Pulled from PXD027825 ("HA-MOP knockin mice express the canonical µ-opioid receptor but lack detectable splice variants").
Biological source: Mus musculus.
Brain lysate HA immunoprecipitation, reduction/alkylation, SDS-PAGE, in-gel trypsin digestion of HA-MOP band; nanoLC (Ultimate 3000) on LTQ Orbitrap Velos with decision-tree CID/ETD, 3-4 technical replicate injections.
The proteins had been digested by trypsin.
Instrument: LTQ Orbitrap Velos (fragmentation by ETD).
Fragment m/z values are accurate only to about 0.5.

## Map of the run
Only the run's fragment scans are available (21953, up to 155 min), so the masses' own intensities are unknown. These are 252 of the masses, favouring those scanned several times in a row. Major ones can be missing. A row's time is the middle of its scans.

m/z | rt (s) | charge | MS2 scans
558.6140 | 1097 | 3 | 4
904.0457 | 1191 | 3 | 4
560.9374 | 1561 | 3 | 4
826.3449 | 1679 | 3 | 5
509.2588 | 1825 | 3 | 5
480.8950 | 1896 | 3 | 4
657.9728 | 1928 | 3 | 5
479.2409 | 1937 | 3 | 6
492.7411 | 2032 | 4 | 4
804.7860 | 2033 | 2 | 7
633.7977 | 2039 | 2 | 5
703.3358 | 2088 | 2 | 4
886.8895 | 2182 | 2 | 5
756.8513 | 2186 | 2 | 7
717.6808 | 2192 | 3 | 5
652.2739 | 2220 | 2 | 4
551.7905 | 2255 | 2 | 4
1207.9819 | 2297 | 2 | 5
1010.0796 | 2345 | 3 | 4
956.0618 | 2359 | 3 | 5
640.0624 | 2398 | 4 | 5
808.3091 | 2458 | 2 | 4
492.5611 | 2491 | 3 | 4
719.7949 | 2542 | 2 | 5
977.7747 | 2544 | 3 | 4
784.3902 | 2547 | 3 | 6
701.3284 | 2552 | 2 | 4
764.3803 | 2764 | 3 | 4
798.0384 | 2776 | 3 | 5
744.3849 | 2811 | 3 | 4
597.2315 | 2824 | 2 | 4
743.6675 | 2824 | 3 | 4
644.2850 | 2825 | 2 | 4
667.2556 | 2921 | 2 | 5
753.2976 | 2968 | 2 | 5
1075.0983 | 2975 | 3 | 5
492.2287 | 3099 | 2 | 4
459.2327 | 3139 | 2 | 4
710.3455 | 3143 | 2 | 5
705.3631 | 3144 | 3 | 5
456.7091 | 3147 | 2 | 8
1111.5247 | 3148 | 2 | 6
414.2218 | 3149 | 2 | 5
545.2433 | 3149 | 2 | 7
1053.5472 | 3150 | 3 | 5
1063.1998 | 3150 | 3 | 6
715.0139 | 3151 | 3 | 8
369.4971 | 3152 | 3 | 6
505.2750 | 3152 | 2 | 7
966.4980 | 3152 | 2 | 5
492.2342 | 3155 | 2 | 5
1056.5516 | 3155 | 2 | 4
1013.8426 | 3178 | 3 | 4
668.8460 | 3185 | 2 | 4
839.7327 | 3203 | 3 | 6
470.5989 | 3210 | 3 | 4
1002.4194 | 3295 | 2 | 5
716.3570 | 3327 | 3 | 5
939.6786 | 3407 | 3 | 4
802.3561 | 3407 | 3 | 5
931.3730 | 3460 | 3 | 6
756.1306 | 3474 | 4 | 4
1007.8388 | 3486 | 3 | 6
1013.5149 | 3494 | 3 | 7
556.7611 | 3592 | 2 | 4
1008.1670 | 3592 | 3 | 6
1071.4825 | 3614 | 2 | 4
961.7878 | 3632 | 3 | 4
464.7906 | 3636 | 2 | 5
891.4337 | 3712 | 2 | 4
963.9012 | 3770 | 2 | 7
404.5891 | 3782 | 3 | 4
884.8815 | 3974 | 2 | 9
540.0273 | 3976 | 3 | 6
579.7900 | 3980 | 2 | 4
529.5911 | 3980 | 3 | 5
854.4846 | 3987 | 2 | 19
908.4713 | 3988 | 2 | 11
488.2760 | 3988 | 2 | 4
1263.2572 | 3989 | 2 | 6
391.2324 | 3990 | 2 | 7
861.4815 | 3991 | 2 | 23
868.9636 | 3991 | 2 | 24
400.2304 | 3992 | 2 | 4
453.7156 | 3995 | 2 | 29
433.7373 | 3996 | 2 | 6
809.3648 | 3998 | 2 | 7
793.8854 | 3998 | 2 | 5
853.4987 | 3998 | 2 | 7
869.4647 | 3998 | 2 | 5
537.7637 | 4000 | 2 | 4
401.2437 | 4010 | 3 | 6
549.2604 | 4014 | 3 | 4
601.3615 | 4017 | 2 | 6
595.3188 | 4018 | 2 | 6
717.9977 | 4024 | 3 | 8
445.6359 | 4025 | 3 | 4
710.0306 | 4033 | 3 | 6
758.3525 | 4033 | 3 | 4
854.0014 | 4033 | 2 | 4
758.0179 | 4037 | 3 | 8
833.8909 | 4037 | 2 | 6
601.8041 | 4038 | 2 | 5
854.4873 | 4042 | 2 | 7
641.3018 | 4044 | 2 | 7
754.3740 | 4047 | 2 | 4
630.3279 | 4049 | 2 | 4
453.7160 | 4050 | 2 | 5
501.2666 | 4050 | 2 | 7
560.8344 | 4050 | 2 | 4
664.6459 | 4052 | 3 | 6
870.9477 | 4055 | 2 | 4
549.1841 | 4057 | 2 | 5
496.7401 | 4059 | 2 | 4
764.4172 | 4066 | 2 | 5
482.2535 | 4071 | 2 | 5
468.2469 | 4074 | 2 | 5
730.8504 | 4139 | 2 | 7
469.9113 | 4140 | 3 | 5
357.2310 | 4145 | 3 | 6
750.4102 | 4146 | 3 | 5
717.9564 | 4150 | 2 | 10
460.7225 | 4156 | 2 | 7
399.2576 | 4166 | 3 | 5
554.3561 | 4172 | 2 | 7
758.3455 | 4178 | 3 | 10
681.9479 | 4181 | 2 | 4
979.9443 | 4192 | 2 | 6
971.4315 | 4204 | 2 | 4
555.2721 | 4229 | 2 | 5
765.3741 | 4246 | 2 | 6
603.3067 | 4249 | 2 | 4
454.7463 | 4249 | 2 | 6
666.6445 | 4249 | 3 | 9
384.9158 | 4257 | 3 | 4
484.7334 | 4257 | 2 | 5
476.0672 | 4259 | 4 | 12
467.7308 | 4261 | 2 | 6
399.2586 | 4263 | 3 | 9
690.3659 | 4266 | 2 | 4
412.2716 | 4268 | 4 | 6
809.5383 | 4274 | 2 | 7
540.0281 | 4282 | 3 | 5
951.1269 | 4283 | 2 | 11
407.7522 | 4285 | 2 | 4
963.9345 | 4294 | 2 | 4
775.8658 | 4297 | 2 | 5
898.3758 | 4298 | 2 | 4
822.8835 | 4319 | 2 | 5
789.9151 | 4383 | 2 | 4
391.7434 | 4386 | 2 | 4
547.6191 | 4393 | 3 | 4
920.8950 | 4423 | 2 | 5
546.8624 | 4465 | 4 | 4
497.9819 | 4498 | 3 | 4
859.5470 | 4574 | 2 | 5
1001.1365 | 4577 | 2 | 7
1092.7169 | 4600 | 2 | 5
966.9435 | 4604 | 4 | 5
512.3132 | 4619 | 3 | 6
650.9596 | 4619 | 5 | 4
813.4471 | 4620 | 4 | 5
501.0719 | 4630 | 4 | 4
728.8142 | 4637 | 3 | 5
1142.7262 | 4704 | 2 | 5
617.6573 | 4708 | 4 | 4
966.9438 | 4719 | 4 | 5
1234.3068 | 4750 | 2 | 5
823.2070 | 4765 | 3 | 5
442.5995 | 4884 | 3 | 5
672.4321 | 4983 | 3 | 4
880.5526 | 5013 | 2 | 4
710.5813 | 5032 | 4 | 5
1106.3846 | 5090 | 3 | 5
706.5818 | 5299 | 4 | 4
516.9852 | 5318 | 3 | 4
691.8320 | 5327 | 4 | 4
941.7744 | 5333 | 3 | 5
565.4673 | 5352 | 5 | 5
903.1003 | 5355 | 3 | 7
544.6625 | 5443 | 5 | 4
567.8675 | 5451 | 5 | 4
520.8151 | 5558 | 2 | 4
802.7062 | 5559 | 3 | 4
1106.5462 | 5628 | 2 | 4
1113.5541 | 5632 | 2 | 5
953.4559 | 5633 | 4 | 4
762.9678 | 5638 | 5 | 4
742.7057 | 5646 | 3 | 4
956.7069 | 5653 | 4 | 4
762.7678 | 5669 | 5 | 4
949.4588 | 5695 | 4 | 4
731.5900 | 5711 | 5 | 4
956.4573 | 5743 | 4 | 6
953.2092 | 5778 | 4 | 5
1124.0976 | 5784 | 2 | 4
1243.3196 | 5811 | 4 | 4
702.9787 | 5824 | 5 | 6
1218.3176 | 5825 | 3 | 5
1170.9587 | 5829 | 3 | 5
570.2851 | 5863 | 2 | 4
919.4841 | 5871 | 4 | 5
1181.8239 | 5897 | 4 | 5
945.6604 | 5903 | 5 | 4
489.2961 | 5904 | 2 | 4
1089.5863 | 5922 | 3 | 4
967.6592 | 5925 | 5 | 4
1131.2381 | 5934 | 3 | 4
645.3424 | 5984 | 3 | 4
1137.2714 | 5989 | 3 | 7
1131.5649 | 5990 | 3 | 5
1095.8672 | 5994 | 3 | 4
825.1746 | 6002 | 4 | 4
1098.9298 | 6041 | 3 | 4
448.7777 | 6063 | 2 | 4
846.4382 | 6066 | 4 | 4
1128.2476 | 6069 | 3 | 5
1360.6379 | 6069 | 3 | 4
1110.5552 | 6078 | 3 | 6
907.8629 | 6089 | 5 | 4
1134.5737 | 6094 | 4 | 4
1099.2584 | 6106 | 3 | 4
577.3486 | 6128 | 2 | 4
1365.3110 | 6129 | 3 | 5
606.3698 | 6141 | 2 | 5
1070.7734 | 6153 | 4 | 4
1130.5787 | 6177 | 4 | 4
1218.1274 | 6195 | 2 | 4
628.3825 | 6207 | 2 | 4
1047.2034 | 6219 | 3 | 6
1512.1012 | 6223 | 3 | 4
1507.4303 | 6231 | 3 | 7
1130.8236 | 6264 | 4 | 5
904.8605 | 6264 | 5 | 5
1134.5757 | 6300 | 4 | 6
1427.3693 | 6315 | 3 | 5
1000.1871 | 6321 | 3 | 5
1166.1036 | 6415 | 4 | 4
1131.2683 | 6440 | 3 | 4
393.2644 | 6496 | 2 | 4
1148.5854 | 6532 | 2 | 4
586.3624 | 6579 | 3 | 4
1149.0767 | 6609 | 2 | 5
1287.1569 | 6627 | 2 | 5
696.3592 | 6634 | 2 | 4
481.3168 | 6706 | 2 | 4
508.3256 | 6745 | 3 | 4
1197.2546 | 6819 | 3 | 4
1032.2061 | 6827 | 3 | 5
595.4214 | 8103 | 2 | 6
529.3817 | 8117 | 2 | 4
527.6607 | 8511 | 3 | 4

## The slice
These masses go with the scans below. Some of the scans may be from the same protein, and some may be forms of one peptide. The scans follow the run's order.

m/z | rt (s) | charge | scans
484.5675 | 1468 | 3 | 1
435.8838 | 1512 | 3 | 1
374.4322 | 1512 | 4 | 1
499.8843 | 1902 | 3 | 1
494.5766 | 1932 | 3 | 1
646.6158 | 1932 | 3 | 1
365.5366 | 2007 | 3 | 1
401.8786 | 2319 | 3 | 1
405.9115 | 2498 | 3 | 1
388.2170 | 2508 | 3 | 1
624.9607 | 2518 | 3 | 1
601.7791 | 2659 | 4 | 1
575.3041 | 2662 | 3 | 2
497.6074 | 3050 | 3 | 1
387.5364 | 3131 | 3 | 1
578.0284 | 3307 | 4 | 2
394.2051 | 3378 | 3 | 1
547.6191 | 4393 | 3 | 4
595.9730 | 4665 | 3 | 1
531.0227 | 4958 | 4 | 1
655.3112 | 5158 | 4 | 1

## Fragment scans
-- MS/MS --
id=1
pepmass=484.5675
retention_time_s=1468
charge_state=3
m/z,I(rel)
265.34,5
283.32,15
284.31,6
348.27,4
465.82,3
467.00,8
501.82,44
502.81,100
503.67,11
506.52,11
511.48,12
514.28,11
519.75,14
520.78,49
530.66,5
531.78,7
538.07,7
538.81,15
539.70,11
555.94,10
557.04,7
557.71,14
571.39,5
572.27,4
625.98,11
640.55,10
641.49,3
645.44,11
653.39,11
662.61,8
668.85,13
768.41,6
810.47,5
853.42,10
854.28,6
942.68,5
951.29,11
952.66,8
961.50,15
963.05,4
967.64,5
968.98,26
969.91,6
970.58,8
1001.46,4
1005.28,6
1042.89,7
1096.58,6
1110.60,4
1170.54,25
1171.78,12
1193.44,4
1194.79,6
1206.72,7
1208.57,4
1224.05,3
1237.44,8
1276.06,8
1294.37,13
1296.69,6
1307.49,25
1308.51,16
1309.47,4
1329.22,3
Top hit: KHDIEQEDPQGR, 0.90
Protein: Ankyrin repeat domain-containing protein 13D (Ankrd13d, Q6PD24)
Identified fragments: c2 at 283.32 | c4 at 511.48 | c5 at 640.55 | c6 at 768.41 | z10 at 1170.54 | c10 at 1237.44 | c11 at 1294.37 | z11 at 1307.49

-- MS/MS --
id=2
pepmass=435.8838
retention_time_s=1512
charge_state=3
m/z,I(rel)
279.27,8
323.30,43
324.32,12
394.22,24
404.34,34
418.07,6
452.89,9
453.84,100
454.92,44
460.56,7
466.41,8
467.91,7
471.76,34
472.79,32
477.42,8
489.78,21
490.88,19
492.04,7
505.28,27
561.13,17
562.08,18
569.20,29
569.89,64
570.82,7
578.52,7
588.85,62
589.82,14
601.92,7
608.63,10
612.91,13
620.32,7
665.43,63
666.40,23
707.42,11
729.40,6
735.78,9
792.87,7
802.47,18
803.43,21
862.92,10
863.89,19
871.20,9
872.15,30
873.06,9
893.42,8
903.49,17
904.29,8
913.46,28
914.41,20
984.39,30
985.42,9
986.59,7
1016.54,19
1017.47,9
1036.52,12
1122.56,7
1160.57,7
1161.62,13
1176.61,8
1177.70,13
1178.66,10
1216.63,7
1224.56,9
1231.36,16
Top hit: APHASPSHTLC[+57.0215]K, 0.99
Protein: SH2 domain-containing protein 3C (Sh2d3c, Q9QZS8)
Identified fragments: c3 at 323.30 | c4 at 394.22 | z3 at 404.34 | z4 at 505.28 | c11++ at 588.85 | c7 at 665.43 | z6 at 729.40 | c8 at 802.47 | c9 at 903.49 | z8 at 913.46 | z9 at 984.39 | c10 at 1016.54 | c11 at 1176.61

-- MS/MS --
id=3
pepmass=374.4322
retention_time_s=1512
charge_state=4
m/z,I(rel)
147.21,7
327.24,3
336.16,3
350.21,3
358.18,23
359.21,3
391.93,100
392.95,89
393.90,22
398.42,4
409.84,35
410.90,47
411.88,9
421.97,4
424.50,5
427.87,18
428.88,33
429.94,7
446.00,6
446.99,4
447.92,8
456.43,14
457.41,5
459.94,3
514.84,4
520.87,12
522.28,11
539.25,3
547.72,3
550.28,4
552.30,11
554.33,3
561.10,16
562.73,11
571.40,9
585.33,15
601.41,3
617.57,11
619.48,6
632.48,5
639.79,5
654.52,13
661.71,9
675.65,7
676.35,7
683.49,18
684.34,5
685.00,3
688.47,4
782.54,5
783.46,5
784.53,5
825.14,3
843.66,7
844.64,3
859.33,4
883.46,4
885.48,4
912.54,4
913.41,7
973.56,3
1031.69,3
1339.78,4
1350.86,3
Top hit: ESHPADKEEVPEK, 0.99
Protein: DnaJ homolog subfamily C member 16 (Dnajc16, Q80TN4)
Identified fragments: c7++ at 391.93 | z4 or c8++ at 456.43 | c9++ at 520.87 | z5 at 585.33 | c6 at 654.52 | c12++ or y12++ at 683.49 | c7 at 782.54

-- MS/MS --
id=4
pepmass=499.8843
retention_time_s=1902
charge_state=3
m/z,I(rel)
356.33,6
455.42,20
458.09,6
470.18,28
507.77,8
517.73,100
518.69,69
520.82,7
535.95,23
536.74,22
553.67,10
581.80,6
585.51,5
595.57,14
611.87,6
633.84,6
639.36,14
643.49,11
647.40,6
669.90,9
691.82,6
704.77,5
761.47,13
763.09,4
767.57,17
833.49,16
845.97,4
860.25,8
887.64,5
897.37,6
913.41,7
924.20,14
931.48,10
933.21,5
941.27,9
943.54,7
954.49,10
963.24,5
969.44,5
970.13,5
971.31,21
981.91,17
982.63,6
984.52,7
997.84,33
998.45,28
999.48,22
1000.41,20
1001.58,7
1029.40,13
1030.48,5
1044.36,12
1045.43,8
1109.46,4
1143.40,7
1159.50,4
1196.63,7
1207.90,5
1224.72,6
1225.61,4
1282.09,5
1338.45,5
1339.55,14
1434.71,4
Top hit: SNHVLAQM[+15.9949]DHGDSA, 0.99
Protein: RAS guanyl-releasing protein 1 (Rasgrp1, Q9Z1S3)
Identified fragments: c3 at 356.33 | c4 at 455.42 | z5 at 470.18 | c6 at 639.36 | c12++ at 669.90 | c7 at 767.57 | z8 at 860.25 | z9 at 931.48 | c9 at 1029.40 | z10 at 1044.36 | z11 at 1143.40

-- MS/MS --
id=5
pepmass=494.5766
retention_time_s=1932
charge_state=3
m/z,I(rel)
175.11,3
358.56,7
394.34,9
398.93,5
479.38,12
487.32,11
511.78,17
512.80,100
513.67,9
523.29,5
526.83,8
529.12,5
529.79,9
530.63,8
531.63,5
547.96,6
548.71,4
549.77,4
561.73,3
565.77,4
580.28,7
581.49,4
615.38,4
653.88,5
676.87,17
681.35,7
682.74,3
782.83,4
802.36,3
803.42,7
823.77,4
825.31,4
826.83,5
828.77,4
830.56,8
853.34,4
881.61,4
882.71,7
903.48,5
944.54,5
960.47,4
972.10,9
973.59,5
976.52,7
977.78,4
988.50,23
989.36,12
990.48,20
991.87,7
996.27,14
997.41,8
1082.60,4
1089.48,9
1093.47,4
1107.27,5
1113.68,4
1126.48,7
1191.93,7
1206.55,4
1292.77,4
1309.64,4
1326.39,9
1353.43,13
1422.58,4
Top hit: M[+15.9949]KTEGTTVDEVQK, 0.90
Protein: Complement component C8 alpha chain (C8a, Q8K182)
Identified fragments: c3 at 394.34 | z4 at 487.32 | c4 at 523.29 | c5 at 580.28 | c12++ at 676.87 | c6 at 681.35 | z7 at 802.36 | z8 at 903.48 | z9 at 960.47 | c9 at 996.27 | z10 at 1089.48

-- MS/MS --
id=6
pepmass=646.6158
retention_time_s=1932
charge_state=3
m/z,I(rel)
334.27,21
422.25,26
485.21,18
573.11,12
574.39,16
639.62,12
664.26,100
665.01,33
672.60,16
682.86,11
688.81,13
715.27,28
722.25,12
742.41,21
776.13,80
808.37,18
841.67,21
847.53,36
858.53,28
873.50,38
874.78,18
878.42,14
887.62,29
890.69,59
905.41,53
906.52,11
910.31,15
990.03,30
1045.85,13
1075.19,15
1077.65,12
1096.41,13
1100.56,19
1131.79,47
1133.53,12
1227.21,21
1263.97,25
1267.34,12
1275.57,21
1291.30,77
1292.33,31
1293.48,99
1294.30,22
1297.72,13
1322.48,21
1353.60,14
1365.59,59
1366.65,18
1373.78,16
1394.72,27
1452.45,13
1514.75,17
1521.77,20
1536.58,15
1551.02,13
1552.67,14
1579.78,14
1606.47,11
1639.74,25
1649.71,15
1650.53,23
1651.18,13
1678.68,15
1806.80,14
Top hit: GSEVSPRPGSC[+57.0215]SM[+15.9949]GPSSDK, 0.90
Protein: Semaphorin-4A (Sema4a, Q62178)
Identified fragments: c6 or z6 at 574.39 | z8 at 808.37 | c17++ at 847.53 | c11 at 1131.79 | c13 or z13 at 1365.59 | c16 at 1606.47

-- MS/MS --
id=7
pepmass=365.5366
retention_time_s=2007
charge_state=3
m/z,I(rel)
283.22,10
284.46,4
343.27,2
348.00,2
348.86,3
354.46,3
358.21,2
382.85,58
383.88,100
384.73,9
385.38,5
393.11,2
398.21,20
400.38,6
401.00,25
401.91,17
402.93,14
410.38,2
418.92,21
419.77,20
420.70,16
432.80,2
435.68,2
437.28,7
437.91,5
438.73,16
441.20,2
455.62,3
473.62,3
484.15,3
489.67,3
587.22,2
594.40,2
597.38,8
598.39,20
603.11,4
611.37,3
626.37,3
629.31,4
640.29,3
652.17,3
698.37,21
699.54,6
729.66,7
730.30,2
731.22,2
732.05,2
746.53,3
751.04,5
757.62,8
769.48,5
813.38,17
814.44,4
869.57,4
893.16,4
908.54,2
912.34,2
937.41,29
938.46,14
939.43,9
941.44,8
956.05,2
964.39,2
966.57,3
Top hit: HKDTVLPER, 0.99
Protein: CBP80/20-dependent translation initiation factor (Ctif, Q6PEE2)
Identified fragments: c2 at 283.22 | c3 at 398.21 | z5 at 597.38 | c5 at 598.39 | z6 at 698.37 | z7 at 813.38 | c8 at 937.41 | z8 at 941.44

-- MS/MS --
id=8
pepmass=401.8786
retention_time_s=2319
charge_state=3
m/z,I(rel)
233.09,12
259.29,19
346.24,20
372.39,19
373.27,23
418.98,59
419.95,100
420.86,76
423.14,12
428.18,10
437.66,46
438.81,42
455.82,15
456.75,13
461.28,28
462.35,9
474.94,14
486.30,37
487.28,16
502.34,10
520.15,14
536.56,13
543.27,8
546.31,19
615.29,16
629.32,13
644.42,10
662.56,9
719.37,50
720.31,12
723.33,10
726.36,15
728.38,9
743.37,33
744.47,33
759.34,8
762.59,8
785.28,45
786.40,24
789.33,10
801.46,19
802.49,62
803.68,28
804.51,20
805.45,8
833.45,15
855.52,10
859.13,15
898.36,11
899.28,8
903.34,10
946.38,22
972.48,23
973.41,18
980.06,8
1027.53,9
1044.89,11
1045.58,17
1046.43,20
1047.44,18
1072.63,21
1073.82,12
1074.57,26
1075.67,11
Top hit: SQLDEENLKK, 0.99
Protein: Serine/threonine-protein kinase SIK3 (Sik3, Q6P4S6)
Identified fragments: c2 at 233.09 | z2 at 259.29 | c3 at 346.24 | z3 at 372.39 | c4 at 461.28 | z4 at 486.30 | z5 at 615.29 | c6 at 719.37 | z6 at 744.47 | c7 at 833.45 | c8 at 946.38 | z8 at 972.48 | c9 at 1074.57

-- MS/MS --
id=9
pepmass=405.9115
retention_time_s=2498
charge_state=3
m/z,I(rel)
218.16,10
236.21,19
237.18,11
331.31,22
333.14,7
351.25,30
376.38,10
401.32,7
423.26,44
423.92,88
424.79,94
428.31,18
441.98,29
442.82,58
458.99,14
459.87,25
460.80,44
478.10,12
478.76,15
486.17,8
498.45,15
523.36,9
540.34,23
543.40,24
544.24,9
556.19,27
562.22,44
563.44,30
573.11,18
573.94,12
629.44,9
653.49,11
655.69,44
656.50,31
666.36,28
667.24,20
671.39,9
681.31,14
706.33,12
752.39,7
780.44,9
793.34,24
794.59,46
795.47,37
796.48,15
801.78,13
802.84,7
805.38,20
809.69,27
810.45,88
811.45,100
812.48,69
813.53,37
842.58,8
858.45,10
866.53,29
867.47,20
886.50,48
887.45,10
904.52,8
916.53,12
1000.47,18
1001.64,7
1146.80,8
Top hit: HVPGPGKPVLSK, 0.90
Protein: APC membrane recruitment protein 2 (Amer2, Q8CCJ4)
Identified fragments: z2 at 218.16 | z3 at 331.31 | c3 at 351.25 | c6 at 562.22 | z6 at 655.69 | z8 at 809.69 | z9 at 866.53 | c9 at 886.50

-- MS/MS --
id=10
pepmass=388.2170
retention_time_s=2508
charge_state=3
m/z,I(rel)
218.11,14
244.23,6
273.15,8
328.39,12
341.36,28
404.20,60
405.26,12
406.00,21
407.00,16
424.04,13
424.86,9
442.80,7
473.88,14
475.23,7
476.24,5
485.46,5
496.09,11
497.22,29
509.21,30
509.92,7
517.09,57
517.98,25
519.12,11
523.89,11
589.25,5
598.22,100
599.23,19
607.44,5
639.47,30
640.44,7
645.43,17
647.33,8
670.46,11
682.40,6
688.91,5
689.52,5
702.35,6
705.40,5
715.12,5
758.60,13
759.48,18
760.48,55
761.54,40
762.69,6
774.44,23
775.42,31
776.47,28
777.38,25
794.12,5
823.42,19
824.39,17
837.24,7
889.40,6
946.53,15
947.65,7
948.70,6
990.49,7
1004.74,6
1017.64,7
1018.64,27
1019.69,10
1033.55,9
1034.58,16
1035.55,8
Top hit: EAWHGKPLPK, 0.90; alternatively LWSLHEHIK, 0.05
The fragments do not clearly separate these candidates.
Identified fragments for the leading candidate: c2 at 218.11 | z3 at 341.36 | c3 at 404.20 | z8++ at 473.88 | z9++ at 509.21 | c9++ at 517.09 | c5 at 598.22 | z7 at 760.48 | c7 at 823.42 | z8 at 946.53 | z9 at 1017.64 | c9 or y9 at 1033.55

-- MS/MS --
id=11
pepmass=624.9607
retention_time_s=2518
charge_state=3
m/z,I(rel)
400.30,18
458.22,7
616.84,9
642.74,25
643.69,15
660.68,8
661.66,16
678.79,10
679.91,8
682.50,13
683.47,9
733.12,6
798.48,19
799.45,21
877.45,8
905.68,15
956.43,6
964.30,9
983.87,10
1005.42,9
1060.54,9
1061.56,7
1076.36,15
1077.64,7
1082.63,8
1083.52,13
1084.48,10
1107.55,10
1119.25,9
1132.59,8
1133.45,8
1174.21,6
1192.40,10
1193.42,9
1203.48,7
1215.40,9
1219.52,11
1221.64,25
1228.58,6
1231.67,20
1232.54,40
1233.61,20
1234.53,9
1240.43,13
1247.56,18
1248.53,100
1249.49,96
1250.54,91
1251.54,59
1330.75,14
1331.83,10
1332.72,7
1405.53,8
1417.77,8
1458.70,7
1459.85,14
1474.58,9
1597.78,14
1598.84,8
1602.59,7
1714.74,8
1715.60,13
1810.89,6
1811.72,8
Top hit: NM[+15.9949]HQM[+15.9949]TDGLDKPGQIR, 0.90
Protein: Sodium- and chloride-dependent GABA transporter 1 (Slc6a1, P31648)
Identified fragments: z3 at 400.30 | z6 at 682.50 | z14++ at 798.48 | c8 at 964.30 | c9 at 1077.64 | z10 at 1082.63 | c10 at 1192.40 | z12 at 1330.75 | c12 at 1417.77 | z13 at 1458.70 | c13 at 1474.58 | c15 at 1715.60

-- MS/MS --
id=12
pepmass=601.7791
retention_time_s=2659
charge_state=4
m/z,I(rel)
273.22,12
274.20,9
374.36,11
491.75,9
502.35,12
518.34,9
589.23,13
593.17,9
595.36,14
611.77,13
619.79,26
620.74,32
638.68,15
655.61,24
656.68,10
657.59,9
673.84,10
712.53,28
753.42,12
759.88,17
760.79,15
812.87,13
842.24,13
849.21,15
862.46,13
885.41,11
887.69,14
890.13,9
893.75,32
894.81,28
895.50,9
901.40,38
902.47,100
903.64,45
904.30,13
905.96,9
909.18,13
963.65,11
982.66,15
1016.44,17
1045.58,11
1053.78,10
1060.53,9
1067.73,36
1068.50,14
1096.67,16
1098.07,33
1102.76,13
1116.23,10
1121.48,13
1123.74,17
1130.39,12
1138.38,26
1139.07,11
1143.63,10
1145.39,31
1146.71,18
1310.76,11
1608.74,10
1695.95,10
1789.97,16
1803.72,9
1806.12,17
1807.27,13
Top hit: M[+15.9949]HSHPSASNNSYATLGQSQTAAK, 0.98
Protein: Protein shisa-6 (Shisa6, Q3UH99)
Identified fragments: z3 at 273.22 | z4 at 374.36 | z5 at 502.35 | z6 at 589.23 | z13++ at 655.61 | z14++ at 712.53 | z9 at 887.69 | c17++ at 909.18 | c9 at 982.66 | c10 at 1096.67 | c21++ at 1102.76 | z22++ at 1121.48 | c22++ at 1138.38 | z17 at 1695.95

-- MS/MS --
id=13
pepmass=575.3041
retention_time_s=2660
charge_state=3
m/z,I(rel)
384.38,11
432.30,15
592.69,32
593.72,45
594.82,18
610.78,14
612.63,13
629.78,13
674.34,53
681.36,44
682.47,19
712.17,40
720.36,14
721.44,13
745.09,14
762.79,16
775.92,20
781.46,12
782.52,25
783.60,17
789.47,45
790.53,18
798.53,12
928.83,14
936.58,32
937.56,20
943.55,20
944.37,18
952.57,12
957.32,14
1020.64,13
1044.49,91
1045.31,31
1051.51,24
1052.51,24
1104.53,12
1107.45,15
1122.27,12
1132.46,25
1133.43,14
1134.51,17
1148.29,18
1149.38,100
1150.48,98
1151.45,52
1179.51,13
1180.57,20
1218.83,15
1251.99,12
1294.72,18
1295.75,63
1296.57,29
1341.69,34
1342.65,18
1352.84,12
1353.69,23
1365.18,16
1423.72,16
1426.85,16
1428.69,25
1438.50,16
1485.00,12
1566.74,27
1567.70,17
Top hit: SPTAGDKDGPTLPSKPR, 0.99
Protein: Sodium/potassium/calcium exchanger 2 (Slc24a2, Q8BUN9)
Identified fragments: z3 at 384.38 | c7 at 674.34 | z6 at 681.36 | z14++ at 712.17 | z15++ at 762.79 | z7 at 782.52 | c8 at 789.47 | z9 at 936.58 | c10 at 943.55 | c11 at 1044.49 | z10 at 1051.51 | z11 at 1179.51 | z12 at 1294.72 | c14 at 1341.69 | c16 at 1566.74

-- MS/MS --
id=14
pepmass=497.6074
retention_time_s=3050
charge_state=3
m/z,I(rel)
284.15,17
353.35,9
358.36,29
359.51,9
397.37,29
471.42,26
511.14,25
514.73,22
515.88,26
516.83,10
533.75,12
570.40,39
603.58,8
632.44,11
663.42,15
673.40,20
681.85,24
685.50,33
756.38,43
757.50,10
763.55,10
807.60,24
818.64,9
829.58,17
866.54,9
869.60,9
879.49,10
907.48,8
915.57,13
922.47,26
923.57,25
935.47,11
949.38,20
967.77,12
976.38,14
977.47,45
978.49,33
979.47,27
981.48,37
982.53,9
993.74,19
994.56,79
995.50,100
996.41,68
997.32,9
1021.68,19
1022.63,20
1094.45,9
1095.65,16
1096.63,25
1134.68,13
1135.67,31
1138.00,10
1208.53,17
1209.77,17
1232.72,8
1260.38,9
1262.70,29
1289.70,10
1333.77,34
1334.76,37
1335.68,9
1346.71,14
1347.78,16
Top hit: EHINKPADVIQAR, 0.99
Protein: DnaJ homolog subfamily C member 16 (Dnajc16, Q80TN4)
Identified fragments: c2 at 284.15 | z3 at 358.36 | c3 at 397.37 | z4 at 471.42 | c4 or c9++ at 511.14 | z5 at 570.40 | z12++ at 673.40 | z6 at 685.50 | z7 at 756.38 | c7 at 807.60 | c8 at 922.47 | z9 at 981.48 | c9 at 1021.68 | z10 at 1095.65 | c10 at 1134.68 | z11 at 1208.53 | c11 at 1262.70 | c12 at 1333.77

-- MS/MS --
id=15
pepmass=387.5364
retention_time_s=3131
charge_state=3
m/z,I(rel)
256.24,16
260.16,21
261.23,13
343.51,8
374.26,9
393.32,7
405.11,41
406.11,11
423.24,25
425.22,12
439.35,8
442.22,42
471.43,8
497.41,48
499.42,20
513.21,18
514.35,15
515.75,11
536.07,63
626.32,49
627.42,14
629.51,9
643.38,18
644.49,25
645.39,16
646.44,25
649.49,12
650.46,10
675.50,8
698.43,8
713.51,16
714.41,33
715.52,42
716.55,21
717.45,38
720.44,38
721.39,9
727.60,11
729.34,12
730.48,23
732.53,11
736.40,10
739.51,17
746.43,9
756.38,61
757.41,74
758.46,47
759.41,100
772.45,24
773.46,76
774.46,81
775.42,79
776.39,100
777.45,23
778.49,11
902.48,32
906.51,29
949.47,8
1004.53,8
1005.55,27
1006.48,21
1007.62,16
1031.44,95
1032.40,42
Top hit: HTEGAILYEK, 0.99
Protein: SH2 domain-containing protein 3C (Sh2d3c, Q9QZS8)
Identified fragments: c2 at 256.24 | z2 at 260.16 | z3 at 423.24 | c4 at 442.22 | c5 at 513.21 | c6 at 626.32 | z5 at 649.49 | z6 at 720.44 | c7 at 739.51 | z7 at 777.45 | c8 at 902.48 | z8 at 906.51 | c9 at 1031.44

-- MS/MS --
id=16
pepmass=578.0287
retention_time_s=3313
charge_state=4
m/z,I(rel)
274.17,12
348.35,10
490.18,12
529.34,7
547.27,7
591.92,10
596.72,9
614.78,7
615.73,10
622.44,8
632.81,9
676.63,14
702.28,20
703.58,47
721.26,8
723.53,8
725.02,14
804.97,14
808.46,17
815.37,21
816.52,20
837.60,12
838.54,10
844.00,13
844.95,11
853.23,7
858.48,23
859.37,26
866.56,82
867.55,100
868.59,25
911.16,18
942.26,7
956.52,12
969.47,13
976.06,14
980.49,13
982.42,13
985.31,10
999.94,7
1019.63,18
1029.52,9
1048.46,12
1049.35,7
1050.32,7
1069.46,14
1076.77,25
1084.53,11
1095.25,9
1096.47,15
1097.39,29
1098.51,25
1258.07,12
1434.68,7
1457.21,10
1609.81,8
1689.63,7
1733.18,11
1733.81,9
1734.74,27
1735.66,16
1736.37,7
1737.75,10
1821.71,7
Top hit: RSSEPQLC[+57.0215]PGNTPKPPGESDR, 0.99
Protein: SH2 domain-containing protein 3C (Sh2d3c, Q9QZS8)
Identified fragments: z2 at 274.17 | c3 at 348.35 | z4 at 490.18 | z5 at 547.27 | c11++ at 622.44 | c6 at 702.28 | z15++ at 804.97 | c7 at 815.37 | c17++ at 911.16 | y9 or z18++ at 982.42 | z20++ at 1069.46

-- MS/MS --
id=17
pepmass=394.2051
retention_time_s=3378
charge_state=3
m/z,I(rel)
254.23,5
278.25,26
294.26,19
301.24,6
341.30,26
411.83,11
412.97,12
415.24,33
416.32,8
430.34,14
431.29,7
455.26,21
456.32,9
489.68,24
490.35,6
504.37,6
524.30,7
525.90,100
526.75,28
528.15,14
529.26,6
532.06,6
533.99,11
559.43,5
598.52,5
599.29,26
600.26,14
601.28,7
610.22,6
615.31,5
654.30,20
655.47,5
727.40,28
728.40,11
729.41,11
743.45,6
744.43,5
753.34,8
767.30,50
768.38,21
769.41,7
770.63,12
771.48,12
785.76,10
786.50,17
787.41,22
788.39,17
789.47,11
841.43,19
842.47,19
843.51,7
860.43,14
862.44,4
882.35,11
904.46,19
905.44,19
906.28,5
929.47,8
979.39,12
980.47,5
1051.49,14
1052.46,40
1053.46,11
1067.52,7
Top hit: WHNQALHFK, 0.99
Protein: SH2 domain-containing protein 3C (Sh2d3c, Q9QZS8)
Identified fragments: z2 at 278.25 | c2 at 341.30 | z3 at 415.24 | c3 at 455.26 | z8++ at 489.68 | c8++ at 525.90 | z5 at 599.29 | c5 at 654.30 | z6 at 727.40 | c6 at 767.30 | z7 at 841.43 | c7 at 904.46 | c8 at 1051.49

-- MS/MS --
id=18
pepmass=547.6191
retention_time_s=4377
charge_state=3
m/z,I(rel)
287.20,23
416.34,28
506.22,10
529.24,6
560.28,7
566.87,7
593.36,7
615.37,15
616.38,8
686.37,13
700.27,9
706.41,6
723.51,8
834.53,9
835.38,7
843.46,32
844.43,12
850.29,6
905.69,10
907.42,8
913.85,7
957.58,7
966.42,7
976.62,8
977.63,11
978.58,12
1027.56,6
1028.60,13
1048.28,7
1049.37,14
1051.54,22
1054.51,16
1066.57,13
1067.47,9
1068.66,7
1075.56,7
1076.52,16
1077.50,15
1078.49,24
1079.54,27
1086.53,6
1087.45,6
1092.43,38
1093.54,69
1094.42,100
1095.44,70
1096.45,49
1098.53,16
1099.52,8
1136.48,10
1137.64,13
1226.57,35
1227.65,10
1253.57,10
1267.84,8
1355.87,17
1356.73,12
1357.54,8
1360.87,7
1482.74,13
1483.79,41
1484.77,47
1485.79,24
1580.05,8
Top hit: LIM[+15.9949]DSLHIAAQEQR, 0.99
Protein: Mitofusin-2 (Mfn2, Q80U63)
Identified fragments: z2 at 287.20 | z3 at 416.34 | c4 at 506.22 | c5 at 593.36 | z5 at 615.37 | z6 at 686.37 | z12++ at 700.27 | c6 at 706.41 | c7 at 843.46 | c9 at 1027.56 | z9 at 1049.37 | c10 at 1098.53 | z10 at 1136.48 | c11 at 1226.57 | c12 at 1355.87 | c13 at 1483.79

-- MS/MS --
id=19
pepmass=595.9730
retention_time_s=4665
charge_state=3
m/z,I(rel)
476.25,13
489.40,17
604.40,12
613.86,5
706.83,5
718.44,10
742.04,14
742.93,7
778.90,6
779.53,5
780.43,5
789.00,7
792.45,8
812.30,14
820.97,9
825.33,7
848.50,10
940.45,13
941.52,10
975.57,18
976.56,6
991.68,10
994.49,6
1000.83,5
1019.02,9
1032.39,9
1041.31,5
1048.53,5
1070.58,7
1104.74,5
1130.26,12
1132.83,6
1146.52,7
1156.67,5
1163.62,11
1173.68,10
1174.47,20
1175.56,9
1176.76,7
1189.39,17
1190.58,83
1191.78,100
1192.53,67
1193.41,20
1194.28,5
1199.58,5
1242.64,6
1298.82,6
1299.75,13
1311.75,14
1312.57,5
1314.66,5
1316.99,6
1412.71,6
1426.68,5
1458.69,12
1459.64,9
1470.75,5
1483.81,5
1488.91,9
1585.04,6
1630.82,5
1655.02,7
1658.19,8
Top hit: EGTALDAHKELEM[+15.9949]VVK, 0.99
Protein: Ephexin-1 (Ngef, Q8CHT1)
Identified fragments: z4 at 476.25 | c5 at 489.40 | c6 at 604.40 | z6 at 718.44 | z13++ at 742.04 | z14++ at 792.45 | c8 at 812.30 | z15++ at 820.97 | c9 at 940.45 | z8 at 975.57 | z11 at 1298.82 | c12 at 1311.75 | c13 at 1458.69

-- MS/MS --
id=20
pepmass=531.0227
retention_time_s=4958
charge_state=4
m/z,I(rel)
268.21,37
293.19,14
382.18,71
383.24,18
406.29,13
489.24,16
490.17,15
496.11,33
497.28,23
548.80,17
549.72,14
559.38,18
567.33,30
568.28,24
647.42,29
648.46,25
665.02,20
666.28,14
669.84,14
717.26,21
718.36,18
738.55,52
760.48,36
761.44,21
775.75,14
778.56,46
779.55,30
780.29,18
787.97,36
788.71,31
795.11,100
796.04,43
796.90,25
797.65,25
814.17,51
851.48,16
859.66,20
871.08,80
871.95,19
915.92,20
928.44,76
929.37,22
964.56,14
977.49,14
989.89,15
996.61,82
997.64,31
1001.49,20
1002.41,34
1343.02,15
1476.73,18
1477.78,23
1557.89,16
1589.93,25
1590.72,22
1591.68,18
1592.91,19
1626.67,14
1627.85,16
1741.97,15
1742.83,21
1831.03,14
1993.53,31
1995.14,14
Top hit: QM[+15.9949]LQLLM[+15.9949]NHLANVANNHK, 0.99
Protein: Rho GTPase-activating protein 26 (Arhgap26, Q6ZQ82)
Identified fragments: z2 at 268.21 | c2 at 293.19 | z3 at 382.18 | c3 at 406.29 | z4 at 496.11 | z5 at 567.33 | c5 at 647.42 | c17+++ or y17+++ at 665.02 | z6 at 666.28 | z13++ at 738.55 | c6 at 760.48 | c13++ at 778.56 | z7 at 780.29 | z14++ at 795.11 | c14++ at 814.17 | z8 at 851.48 | c15++ at 871.08 | z16++ at 915.92 | c16++ at 928.44 | z9 at 964.56 | c17++ at 996.61

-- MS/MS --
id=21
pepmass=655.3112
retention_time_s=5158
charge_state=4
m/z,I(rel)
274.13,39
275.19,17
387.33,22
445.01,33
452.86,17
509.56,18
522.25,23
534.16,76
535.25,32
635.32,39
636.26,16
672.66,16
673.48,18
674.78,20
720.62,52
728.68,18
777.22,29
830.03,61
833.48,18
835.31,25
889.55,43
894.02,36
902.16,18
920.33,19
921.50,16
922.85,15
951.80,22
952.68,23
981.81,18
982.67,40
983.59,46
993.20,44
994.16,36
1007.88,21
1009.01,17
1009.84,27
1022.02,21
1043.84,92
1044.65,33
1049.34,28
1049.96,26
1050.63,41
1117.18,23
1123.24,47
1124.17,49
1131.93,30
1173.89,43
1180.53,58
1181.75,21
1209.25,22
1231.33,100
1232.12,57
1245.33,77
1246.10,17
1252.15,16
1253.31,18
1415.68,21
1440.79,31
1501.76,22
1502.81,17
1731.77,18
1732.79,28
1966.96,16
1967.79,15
Top hit: DLEM[+15.9949]VPDSM[+15.9949]LHPSTERPTFIDR, 0.99
Protein: Zinc finger protein Eos (Ikzf4, Q8C208)
Identified fragments: z2 at 274.13 | z3 at 387.33 | z7++ at 445.01 | c4 at 522.25 | z4 at 534.16 | z5 at 635.32 | z12++ at 720.62 | z13++ at 777.22 | z21+++ at 830.03 | c7 at 833.48 | z15++ at 894.02 | c8 at 920.33 | z16++ at 951.80 | c17++ at 993.20 | c18++ at 1043.84 | z18++ at 1049.34 | c19++ at 1117.18 | z19++ at 1123.24 | c20++ at 1173.89 | c10 at 1180.53 | c21++ at 1231.33 | c13 at 1501.76 | c15 at 1731.77

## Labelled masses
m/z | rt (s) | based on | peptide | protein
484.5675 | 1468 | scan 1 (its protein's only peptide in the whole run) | KHDIEQEDPQGR | Ankrd13d (rests on one peptide)
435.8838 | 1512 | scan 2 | APHASPSHTLC[+57.0215]K | Sh2d3c
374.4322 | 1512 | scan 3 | ESHPADKEEVPEK | Dnajc16
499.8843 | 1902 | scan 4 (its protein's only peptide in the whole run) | SNHVLAQM[+15.9949]DHGDSA | Rasgrp1 (rests on one peptide)
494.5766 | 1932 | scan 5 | M[+15.9949]KTEGTTVDEVQK | C8a
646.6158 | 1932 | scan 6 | GSEVSPRPGSC[+57.0215]SM[+15.9949]GPSSDK | Sema4a
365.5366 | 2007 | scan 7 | HKDTVLPER | Ctif
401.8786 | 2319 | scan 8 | SQLDEENLKK | Sik3
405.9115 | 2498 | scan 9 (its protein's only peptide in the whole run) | HVPGPGKPVLSK | Amer2 (rests on one peptide)
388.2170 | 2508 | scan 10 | EAWHGKPLPK | -
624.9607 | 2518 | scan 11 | NM[+15.9949]HQM[+15.9949]TDGLDKPGQIR | Slc6a1
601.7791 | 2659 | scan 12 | M[+15.9949]HSHPSASNNSYATLGQSQTAAK | Shisa6
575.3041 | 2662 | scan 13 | SPTAGDKDGPTLPSKPR | Slc24a2
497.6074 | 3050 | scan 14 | EHINKPADVIQAR | Dnajc16
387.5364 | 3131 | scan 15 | HTEGAILYEK | Sh2d3c
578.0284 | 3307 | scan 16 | RSSEPQLC[+57.0215]PGNTPKPPGESDR | Sh2d3c
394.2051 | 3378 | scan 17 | WHNQALHFK | Sh2d3c
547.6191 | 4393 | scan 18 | LIM[+15.9949]DSLHIAAQEQR | Mfn2
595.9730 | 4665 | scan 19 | EGTALDAHKELEM[+15.9949]VVK | Ngef
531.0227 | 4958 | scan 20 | QM[+15.9949]LQLLM[+15.9949]NHLANVANNHK | Arhgap26
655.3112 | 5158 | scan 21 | DLEM[+15.9949]VPDSM[+15.9949]LHPSTERPTFIDR | Ikzf4

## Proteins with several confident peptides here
- Scans 2, 15, 16 and 17: 4 peptides of SH2 domain-containing protein 3C (Sh2d3c, Q9QZS8). These scans cover residues 253-261, 440-472 and 705-714 of its 854 residues.
- Scans 3 and 14: 2 peptides of DnaJ homolog subfamily C member 16 (Dnajc16, Q80TN4). These scans cover residues 329-341 and 565-577 of its 772 residues.